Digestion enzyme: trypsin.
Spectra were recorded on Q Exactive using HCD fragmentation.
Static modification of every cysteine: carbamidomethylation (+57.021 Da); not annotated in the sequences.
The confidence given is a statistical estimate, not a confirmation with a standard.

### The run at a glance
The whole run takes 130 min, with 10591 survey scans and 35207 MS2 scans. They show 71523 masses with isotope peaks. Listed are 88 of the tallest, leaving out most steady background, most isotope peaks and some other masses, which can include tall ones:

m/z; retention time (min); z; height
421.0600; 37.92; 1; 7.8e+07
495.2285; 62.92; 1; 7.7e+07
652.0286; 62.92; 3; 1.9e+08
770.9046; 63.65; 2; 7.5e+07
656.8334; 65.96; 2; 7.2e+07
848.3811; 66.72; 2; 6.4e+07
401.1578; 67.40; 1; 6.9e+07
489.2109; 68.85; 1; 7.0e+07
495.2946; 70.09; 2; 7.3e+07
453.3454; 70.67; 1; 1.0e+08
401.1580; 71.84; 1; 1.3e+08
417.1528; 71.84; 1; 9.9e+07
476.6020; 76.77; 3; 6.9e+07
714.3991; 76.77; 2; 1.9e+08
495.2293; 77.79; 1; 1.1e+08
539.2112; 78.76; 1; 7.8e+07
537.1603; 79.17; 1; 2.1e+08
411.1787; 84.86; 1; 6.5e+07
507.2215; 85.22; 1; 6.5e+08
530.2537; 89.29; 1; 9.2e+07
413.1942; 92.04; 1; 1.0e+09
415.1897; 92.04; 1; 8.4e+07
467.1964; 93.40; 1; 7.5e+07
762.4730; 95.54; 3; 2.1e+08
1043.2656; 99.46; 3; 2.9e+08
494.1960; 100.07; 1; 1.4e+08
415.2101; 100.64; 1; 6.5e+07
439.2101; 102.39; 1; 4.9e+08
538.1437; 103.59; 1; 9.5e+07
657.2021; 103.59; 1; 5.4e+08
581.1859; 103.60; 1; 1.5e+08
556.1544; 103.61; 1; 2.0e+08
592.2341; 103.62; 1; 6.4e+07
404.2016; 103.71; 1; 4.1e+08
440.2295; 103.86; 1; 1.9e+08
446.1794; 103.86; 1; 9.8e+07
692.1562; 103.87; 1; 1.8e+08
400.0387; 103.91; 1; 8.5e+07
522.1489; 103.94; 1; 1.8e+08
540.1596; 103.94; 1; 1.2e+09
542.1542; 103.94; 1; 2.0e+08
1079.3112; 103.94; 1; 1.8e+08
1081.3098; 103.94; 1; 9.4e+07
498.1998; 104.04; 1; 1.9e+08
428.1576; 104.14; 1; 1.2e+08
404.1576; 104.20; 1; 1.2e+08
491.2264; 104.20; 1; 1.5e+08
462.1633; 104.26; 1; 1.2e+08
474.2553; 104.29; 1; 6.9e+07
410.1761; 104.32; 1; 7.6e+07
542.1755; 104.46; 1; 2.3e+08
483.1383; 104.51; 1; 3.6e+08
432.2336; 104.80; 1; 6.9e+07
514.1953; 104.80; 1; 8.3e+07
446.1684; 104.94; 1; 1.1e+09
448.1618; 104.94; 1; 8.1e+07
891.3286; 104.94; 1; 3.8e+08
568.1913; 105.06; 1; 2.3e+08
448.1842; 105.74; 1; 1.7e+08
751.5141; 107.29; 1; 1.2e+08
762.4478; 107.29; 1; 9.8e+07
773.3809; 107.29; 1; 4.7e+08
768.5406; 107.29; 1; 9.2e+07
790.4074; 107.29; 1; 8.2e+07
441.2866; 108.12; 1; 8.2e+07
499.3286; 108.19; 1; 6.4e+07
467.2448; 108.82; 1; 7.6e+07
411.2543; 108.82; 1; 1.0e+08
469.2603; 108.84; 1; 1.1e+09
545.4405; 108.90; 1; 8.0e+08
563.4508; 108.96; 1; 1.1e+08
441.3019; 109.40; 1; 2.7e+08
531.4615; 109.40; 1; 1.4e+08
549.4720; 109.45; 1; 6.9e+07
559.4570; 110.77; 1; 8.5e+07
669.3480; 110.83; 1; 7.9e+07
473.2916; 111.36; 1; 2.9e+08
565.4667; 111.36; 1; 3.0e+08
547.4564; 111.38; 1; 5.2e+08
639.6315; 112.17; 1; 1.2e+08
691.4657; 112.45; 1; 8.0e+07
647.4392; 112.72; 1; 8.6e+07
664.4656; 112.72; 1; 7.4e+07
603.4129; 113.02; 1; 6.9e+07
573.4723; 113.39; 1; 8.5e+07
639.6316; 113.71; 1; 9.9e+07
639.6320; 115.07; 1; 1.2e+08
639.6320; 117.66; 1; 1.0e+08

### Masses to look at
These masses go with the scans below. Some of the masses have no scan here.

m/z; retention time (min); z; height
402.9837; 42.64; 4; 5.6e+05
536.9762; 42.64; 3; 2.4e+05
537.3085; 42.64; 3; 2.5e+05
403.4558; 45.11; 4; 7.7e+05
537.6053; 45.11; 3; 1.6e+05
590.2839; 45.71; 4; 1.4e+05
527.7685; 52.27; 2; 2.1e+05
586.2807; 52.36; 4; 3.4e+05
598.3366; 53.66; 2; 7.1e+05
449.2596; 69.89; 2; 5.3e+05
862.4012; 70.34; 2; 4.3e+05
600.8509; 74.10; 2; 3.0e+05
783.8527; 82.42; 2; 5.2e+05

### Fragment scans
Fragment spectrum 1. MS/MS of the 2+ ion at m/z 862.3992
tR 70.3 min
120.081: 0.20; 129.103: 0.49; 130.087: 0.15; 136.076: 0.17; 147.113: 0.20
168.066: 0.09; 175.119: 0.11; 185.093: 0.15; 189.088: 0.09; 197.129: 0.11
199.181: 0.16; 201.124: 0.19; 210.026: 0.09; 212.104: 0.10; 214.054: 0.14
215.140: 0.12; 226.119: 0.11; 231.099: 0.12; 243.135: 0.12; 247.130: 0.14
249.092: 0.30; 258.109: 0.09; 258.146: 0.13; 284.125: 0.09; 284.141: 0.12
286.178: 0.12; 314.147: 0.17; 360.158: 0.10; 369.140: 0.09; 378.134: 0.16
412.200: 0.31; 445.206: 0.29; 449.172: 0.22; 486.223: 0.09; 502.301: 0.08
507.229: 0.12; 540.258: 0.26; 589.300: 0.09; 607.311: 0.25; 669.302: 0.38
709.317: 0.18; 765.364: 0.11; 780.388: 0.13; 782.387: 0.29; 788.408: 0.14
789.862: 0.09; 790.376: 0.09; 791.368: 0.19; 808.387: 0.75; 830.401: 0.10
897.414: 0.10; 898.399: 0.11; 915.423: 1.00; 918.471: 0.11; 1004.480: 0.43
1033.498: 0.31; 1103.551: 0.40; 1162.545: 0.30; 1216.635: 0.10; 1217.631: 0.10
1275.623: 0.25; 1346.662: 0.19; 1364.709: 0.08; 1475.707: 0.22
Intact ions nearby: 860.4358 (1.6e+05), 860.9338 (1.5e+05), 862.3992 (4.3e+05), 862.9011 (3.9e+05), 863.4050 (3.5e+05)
Peaks accounted for:
129.103 y_1-H2O
130.087 y_1-NH3
147.113 y_1
185.093 b_2-CH4SO
249.092 b_2
258.146 y_2-NH3
378.134 b_3
449.172 b_4
502.301 y_4
830.401 precursor-CH4SO 2+
918.471 y_7
1033.498 y_8
1162.545 y_9
1275.623 y_10
1346.662 y_11
1475.707 y_12
Best candidate: TM[Oxidation]EALEDTWENLQK
Confidence in the match: very strong, 99%

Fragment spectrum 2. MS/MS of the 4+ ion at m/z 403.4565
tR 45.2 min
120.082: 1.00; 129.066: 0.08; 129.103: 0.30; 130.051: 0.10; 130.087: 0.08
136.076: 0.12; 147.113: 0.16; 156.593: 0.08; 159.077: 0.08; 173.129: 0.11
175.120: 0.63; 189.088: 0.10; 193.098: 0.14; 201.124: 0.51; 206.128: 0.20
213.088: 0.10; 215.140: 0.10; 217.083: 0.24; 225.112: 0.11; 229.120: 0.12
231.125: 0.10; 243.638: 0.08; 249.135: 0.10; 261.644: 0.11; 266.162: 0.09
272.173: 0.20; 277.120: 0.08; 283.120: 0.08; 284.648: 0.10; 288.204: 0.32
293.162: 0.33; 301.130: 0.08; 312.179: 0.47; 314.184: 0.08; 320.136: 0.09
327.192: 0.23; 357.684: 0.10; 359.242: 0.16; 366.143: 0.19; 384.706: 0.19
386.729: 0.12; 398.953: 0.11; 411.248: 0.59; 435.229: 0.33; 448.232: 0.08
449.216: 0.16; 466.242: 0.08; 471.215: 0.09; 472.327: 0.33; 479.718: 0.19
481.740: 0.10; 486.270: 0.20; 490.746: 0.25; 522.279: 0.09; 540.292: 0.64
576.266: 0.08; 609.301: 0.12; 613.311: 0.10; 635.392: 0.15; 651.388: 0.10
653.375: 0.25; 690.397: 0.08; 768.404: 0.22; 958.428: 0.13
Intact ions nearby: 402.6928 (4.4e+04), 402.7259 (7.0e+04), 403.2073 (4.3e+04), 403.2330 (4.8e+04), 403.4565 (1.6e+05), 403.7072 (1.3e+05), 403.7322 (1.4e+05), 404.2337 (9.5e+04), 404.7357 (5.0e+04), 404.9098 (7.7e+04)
Peaks accounted for:
120.082 immonium F
156.593 y_2 2+
175.120 y_1
189.088 internal-TD-CO
201.124 internal-DL-CO
206.128 y_3 2+
217.083 internal-TD
225.112 b_4-NH3 2+
229.120 internal-DL
249.135 b_2-NH3
261.644 y_4-H2O 2+
266.162 b_2
277.120 internal-FE
312.179 y_2
327.192 y_5 2+
384.706 y_6 2+
398.953 precursor-H2O 4+
411.248 y_3
435.229 y_7 2+
448.232 b_4-H2O
449.216 y_11 3+
466.242 b_4
479.718 b_8 2+
490.746 y_8-H2O 2+
522.279 y_4-H2O
540.292 y_4
613.311 b_5
653.375 y_5
768.404 y_6
958.428 b_8
Best candidate: KHQ[Deamidated]AFETDLEVHR
Confidence in the match: strong, 95%

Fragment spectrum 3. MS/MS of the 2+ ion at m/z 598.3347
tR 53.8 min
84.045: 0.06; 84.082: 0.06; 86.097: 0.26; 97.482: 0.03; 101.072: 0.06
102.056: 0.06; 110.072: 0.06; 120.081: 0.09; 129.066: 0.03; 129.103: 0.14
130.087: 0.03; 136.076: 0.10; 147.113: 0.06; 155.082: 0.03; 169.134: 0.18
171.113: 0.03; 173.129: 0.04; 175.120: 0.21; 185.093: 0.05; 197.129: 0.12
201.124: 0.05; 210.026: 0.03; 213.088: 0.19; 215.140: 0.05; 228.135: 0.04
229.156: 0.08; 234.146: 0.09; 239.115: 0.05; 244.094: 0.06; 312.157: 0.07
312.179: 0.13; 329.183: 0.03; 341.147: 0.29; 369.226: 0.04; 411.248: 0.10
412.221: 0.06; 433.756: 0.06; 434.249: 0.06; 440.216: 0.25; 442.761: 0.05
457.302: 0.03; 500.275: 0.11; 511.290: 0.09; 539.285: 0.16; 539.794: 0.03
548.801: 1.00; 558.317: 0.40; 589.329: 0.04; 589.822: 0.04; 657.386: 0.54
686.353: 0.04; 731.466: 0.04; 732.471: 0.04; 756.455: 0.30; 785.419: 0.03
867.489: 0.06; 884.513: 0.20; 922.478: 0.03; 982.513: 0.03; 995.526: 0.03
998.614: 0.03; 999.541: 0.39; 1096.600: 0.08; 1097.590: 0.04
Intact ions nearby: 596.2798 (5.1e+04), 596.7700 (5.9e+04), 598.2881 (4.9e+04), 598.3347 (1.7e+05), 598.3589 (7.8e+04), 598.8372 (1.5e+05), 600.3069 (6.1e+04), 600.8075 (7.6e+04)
Peaks accounted for:
84.045 immonium Q-NH3
101.072 immonium Q
110.072 immonium H
120.081 immonium F
169.134 a_2
175.120 y_1
185.093 internal-PD-CO
197.129 b_2
213.088 internal-PD
228.135 internal-QV
244.094 internal-DQ
312.157 b_3
312.179 y_2
341.147 internal-PDQ
411.248 y_3
412.221 a_4
434.249 y_7-NH3 2+
440.216 b_4
442.761 y_7 2+
500.275 y_8 2+
511.290 a_5
539.285 b_5
539.794 y_9-H2O 2+
548.801 y_9 2+
558.317 y_4
589.329 precursor-H2O 2+
589.822 precursor-NH3 2+
657.386 y_5
686.353 internal-PDQVVF
756.455 y_6
785.419 b_7
867.489 y_7-NH3
884.513 y_7
982.513 y_8-NH3
999.541 y_8
1096.600 y_9
Best candidate: VPDQVVFVHR
Confidence in the match: very strong, 99%

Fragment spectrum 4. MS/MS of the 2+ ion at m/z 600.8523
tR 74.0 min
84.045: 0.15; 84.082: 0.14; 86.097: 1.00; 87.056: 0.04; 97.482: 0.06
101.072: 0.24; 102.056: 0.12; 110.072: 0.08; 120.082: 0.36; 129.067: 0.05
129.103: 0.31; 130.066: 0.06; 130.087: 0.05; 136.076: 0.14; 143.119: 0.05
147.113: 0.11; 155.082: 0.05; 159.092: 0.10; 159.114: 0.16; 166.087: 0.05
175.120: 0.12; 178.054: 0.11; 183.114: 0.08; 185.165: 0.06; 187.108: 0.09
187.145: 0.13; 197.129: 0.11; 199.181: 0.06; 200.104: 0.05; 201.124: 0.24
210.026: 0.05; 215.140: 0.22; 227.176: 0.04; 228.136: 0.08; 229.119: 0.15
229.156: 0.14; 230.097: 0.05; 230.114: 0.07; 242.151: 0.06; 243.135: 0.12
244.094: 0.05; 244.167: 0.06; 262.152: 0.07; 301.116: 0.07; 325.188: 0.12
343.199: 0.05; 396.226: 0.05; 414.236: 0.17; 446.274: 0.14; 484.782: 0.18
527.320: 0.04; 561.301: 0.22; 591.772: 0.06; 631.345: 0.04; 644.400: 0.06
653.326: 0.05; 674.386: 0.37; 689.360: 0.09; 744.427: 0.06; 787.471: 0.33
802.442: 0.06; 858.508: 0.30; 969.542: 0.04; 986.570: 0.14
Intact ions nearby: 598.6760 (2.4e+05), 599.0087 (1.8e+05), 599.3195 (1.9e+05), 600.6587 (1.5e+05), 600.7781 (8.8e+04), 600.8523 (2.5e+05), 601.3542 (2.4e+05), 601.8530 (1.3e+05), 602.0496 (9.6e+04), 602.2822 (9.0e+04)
Peaks accounted for:
84.045 immonium Q-NH3
86.097 immonium L/I
101.072 immonium Q
175.120 y_1
183.114 internal-LS-H2O
187.145 a_2
197.129 b_2-H2O
199.181 internal-IL-CO
200.104 internal-QA
201.124 internal-LS
215.140 b_2
227.176 internal-IL
229.119 internal-LD
230.114 internal-TQ
262.152 y_2
325.188 b_3-H2O
343.199 b_3
396.226 b_4-H2O
414.236 b_4
446.274 y_4
484.782 y_9-H2O 2+
527.320 b_5
561.301 y_5
674.386 y_6
787.471 y_7
858.508 y_8
969.542 y_9-NH3
986.570 y_9
Best candidate: LTQAILDALSR
Confidence in the match: very strong, 99%

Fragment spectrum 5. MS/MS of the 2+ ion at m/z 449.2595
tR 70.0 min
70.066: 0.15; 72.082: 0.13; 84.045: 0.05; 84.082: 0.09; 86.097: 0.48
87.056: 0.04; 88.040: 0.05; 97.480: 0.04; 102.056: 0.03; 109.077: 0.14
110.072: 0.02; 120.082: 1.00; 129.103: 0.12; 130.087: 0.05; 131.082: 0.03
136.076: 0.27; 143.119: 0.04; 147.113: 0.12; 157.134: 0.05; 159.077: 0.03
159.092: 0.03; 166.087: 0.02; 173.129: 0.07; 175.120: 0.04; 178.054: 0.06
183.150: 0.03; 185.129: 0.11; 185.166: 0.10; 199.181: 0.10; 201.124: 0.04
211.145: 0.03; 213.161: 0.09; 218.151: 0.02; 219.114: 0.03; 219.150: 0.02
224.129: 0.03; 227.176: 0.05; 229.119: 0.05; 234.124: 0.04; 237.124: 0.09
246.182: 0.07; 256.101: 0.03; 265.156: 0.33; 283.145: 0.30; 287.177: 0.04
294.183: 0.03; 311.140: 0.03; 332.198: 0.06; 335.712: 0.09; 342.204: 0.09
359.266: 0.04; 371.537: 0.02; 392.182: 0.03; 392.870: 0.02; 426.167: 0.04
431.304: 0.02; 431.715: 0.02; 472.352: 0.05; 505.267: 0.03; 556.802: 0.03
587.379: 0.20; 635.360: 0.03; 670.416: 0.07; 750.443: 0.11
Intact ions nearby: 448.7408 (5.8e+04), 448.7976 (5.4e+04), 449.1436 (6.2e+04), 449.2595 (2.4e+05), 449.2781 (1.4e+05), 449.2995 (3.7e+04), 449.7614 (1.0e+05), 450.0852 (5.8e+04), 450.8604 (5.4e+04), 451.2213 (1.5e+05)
Peaks accounted for:
72.082 immonium V
84.082 immonium K-NH3
86.097 immonium L/I
88.040 immonium D
120.082 immonium F
129.103 y_1-H2O
130.087 y_1-NH3
136.076 immonium Y
147.113 y_1
185.166 internal-LV-CO
199.181 internal-IL-CO
201.124 internal-DI-CO
213.161 internal-LV
227.176 internal-IL
229.119 internal-DI
246.182 y_2
283.145 a_2
311.140 b_2
342.204 internal-DIL
359.266 y_3
392.182 internal-YDI
426.167 b_3
472.352 y_4
505.267 internal-YDIL
587.379 y_5
750.443 y_6
Best candidate: FYDILVK
Confidence in the match: very strong, 99%

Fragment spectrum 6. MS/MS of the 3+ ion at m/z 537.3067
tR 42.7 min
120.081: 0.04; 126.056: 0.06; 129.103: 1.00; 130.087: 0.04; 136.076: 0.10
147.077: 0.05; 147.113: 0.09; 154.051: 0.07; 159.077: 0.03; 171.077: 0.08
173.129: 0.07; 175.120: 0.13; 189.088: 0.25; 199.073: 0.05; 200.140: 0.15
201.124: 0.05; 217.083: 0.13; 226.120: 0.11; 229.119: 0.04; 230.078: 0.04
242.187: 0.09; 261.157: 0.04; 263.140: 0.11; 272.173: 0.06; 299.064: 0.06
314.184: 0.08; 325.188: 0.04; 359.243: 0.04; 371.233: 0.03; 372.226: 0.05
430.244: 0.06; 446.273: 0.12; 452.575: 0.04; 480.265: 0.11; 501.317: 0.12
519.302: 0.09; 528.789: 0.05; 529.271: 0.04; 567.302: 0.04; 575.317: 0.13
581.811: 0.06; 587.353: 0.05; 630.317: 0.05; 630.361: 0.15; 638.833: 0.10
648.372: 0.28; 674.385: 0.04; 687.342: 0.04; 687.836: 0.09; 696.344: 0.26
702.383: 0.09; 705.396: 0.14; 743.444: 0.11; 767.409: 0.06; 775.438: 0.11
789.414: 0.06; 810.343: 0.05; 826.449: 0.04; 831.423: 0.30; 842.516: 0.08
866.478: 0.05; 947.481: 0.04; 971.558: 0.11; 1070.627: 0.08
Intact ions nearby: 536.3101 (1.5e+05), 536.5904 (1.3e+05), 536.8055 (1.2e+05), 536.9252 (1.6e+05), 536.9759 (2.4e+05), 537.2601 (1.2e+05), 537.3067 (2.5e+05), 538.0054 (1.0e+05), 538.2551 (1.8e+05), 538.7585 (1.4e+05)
Peaks accounted for:
175.120 y_1
200.140 b_2
272.173 y_2
314.184 b_3
325.188 internal-PQV
372.226 y_6 2+
501.317 y_4
630.361 y_5
648.372 y_11 2+
705.396 y_12 2+
743.444 y_6
767.409 b_7
842.516 y_7
866.478 b_8
971.558 y_8
1070.627 y_9
Best candidate: AKNPQVEVLETKPR at M+1
Confidence in the match: strong, 90%

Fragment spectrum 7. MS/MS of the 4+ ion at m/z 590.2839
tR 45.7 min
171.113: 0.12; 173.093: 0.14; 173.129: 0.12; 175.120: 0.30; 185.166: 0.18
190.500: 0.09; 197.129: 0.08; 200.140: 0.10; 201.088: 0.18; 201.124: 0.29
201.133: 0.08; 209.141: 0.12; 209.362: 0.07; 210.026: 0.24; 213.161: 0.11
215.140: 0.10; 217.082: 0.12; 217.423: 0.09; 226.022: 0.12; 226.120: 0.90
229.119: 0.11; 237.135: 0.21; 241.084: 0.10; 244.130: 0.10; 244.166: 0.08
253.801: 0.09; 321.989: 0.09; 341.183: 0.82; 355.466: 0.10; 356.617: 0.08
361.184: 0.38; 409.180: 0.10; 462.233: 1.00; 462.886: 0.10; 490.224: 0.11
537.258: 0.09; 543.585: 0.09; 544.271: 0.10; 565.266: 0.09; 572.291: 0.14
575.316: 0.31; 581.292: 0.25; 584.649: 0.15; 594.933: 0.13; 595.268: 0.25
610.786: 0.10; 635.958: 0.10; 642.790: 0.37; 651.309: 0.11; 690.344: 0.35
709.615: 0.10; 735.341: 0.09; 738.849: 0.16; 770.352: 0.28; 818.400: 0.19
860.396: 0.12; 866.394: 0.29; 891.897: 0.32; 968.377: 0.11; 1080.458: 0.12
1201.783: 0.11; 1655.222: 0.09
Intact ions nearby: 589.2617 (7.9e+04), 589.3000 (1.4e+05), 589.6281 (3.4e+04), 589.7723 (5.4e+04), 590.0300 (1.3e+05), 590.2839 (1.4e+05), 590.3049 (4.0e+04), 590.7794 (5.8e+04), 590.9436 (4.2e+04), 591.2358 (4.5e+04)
Peaks accounted for:
175.120 y_1
209.141 a_2
237.135 b_2
361.184 y_3
462.233 y_4
490.224 b_12 3+
575.316 y_5
594.933 b_15 3+
595.268 b_15 3+ isotope
610.786 y_11 2+
642.790 b_10 2+
690.344 y_6
770.352 b_13 2+
818.400 y_7
891.897 b_15 2+
Best candidate: HVETEEKHFM[Oxidation]PSAQDLTADR at M+1
Confidence in the match: strong, 90%

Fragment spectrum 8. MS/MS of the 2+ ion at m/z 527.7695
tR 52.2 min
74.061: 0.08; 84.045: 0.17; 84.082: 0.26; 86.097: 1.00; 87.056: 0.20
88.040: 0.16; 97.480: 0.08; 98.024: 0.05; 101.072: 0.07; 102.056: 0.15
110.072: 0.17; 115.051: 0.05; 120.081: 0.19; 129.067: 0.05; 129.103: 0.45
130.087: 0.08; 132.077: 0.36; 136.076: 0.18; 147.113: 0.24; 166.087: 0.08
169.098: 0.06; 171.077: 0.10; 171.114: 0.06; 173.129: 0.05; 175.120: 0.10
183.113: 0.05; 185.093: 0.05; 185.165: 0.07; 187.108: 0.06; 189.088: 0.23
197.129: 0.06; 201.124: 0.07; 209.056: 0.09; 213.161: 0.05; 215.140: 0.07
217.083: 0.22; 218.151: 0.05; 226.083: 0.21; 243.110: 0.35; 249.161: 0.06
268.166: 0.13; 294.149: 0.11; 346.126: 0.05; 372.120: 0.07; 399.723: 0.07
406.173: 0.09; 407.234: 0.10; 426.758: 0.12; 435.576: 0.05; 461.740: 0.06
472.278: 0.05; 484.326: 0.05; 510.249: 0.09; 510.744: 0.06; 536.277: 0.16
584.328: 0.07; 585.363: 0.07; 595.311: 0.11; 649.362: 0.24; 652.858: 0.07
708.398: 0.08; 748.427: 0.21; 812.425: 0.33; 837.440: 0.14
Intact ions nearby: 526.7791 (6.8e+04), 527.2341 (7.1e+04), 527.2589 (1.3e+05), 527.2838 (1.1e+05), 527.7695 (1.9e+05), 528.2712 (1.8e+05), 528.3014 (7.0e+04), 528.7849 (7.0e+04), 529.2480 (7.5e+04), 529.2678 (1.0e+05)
Peaks accounted for:
84.045 immonium E-H2O
84.082 immonium K-NH3
86.097 immonium L/I
87.056 a_1
101.072 immonium Q
102.056 immonium E
129.103 y_1-H2O
130.087 y_1-NH3
136.076 immonium Y
147.113 y_1
226.083 b_2-NH3
243.110 b_2
294.149 y_2
406.173 b_3
407.234 y_3
461.740 y_7-H2O 2+
472.278 y_4-CH4SO
536.277 y_4
585.363 y_5-CH4SO
649.362 y_5
748.427 y_6-CH4SO
812.425 y_6
Best candidate: NQYLEIM[Oxidation]K
Confidence in the match: very strong, 99%

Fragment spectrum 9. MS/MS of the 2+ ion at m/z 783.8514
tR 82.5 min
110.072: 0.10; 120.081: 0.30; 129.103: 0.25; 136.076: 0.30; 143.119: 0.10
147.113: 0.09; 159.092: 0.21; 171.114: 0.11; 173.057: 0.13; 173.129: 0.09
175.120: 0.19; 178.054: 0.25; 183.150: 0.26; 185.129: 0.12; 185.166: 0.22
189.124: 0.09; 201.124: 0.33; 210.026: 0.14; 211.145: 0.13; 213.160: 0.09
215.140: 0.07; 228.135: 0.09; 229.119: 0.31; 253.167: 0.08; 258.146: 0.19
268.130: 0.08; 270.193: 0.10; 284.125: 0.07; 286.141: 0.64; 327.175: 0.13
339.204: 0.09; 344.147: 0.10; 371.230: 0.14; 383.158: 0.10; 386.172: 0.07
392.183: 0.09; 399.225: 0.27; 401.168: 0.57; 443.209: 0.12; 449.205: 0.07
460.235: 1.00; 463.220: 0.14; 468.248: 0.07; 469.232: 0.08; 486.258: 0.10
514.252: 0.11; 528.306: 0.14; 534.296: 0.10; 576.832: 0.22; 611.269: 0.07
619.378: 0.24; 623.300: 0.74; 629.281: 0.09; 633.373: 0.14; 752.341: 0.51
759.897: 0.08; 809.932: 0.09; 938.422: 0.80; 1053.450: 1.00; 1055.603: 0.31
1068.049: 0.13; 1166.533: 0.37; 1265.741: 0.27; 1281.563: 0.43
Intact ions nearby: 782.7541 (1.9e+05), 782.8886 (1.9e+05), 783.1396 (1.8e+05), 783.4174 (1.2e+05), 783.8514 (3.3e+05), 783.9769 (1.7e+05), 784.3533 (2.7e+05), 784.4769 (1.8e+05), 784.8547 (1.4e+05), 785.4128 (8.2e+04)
Peaks accounted for:
136.076 immonium Y
143.119 internal-GL-CO
159.092 immonium W
171.114 internal-GL
173.057 b_2
175.120 y_1
201.124 internal-LD-CO
229.119 internal-LD
258.146 a_3
268.130 b_3-H2O
286.141 b_3
344.147 internal-DLD
383.158 b_4-H2O
399.225 internal-GLDL
401.168 b_4
443.209 y_4-NH3
460.235 y_4
486.258 a_5
514.252 b_5
611.269 b_6-H2O
623.300 y_5
629.281 b_6
752.341 y_6
938.422 y_7
1053.450 y_8
1166.533 y_9
1281.563 y_10
Best candidate: DGLDLDWEYPGMR
Confidence in the match: very strong, 99%

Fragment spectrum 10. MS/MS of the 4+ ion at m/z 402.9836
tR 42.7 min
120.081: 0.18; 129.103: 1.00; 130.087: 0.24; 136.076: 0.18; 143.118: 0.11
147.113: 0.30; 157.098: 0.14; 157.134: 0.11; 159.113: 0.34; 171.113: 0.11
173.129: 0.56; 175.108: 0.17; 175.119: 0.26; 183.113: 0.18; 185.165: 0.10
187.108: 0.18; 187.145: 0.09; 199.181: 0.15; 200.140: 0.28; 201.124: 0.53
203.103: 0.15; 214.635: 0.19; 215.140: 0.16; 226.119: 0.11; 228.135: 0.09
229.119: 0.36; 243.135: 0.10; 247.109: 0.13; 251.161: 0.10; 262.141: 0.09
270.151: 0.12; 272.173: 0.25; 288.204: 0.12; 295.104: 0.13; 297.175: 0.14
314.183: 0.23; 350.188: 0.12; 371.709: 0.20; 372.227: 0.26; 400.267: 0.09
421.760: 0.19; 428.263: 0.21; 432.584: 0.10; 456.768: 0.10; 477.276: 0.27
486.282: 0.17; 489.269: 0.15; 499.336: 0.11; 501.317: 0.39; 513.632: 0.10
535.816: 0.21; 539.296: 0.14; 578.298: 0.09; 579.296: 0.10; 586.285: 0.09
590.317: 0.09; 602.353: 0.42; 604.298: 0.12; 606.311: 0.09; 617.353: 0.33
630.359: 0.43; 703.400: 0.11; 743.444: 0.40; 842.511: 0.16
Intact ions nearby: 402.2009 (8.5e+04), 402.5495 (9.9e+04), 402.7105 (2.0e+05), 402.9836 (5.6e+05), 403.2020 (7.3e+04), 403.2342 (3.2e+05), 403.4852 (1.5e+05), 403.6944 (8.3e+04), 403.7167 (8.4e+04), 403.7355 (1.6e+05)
Peaks accounted for:
175.119 y_1
183.113 b_2-NH3
200.140 b_2
251.161 y_4 2+
270.151 b_5 2+
272.173 y_2
314.183 b_3
372.227 y_6 2+
400.267 y_3
421.760 y_7 2+
432.584 y_11 3+
477.276 y_8-H2O 2+
486.282 y_8 2+
501.317 y_4
535.816 y_9 2+
539.296 b_5
630.359 y_5
743.444 y_6
842.511 y_7
Best candidate: AKNPQVEVLETKPR
Confidence in the match: very strong, 99%

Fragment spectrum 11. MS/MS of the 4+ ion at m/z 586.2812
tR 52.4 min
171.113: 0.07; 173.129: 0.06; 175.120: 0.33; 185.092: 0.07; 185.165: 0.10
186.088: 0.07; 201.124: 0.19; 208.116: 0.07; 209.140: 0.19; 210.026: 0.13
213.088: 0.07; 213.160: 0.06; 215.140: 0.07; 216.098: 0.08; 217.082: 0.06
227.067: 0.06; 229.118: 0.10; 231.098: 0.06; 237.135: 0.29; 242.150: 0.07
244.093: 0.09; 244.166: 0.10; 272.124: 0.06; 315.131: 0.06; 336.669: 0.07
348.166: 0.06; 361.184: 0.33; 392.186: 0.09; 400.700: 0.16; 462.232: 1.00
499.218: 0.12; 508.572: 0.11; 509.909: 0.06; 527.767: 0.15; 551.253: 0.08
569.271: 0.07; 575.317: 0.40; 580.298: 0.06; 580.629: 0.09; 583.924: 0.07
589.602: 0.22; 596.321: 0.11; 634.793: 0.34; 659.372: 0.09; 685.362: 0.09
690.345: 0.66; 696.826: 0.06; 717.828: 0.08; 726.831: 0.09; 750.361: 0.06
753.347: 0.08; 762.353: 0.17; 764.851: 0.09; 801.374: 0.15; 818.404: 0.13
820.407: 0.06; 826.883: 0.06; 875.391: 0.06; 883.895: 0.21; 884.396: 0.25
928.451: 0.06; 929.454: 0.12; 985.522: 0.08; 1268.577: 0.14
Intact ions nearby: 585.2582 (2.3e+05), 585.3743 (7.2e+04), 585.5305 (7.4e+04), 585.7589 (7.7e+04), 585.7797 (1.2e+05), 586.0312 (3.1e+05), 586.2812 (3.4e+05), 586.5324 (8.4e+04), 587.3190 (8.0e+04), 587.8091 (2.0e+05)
Peaks accounted for:
175.120 y_1
185.092 internal-PS
201.124 internal-VE-CO
209.140 a_2
213.088 internal-ET-H2O
215.140 internal-LT
216.098 internal-QD-CO
229.118 internal-VE
231.098 internal-ET
237.135 b_2
244.093 internal-QD
315.131 internal-AQD
336.669 y_6-H2O 2+
348.166 b_3-H2O
361.184 y_3
400.700 y_7-H2O 2+
462.232 y_4
499.218 internal-PSAQD
508.572 b_13 3+
551.253 b_14 3+
569.271 b_9 2+
575.317 y_5
589.602 b_15 3+
634.793 b_10 2+
690.345 y_6
717.828 b_12-H2O 2+
726.831 b_12 2+
753.347 b_13-H2O 2+
762.353 b_13 2+
801.374 y_7-NH3
818.404 y_7
875.391 b_15-NH3 2+
883.895 b_15 2+
884.396 b_15 2+ isotope
1268.577 b_10
Best candidate: HVETEEKHFMPSAQDLTADR at M+1
Confidence in the match: very strong, 99%

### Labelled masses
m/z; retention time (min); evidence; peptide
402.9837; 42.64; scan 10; AKNPQVEVLETKPR
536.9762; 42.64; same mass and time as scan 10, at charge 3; AKNPQVEVLETKPR
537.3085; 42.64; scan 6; AKNPQVEVLETKPR at M+1
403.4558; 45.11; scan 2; KHQ[Deamidated]AFETDLEVHR
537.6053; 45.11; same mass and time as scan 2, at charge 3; KHQ[Deamidated]AFETDLEVHR
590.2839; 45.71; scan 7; HVETEEKHFM[Oxidation]PSAQDLTADR at M+1
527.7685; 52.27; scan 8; NQYLEIM[Oxidation]K
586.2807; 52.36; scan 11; HVETEEKHFMPSAQDLTADR at M+1
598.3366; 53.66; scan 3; VPDQVVFVHR
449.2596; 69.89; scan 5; FYDILVK
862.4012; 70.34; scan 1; TM[Oxidation]EALEDTWENLQK
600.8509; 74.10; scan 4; LTQAILDALSR
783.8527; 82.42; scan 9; DGLDLDWEYPGMR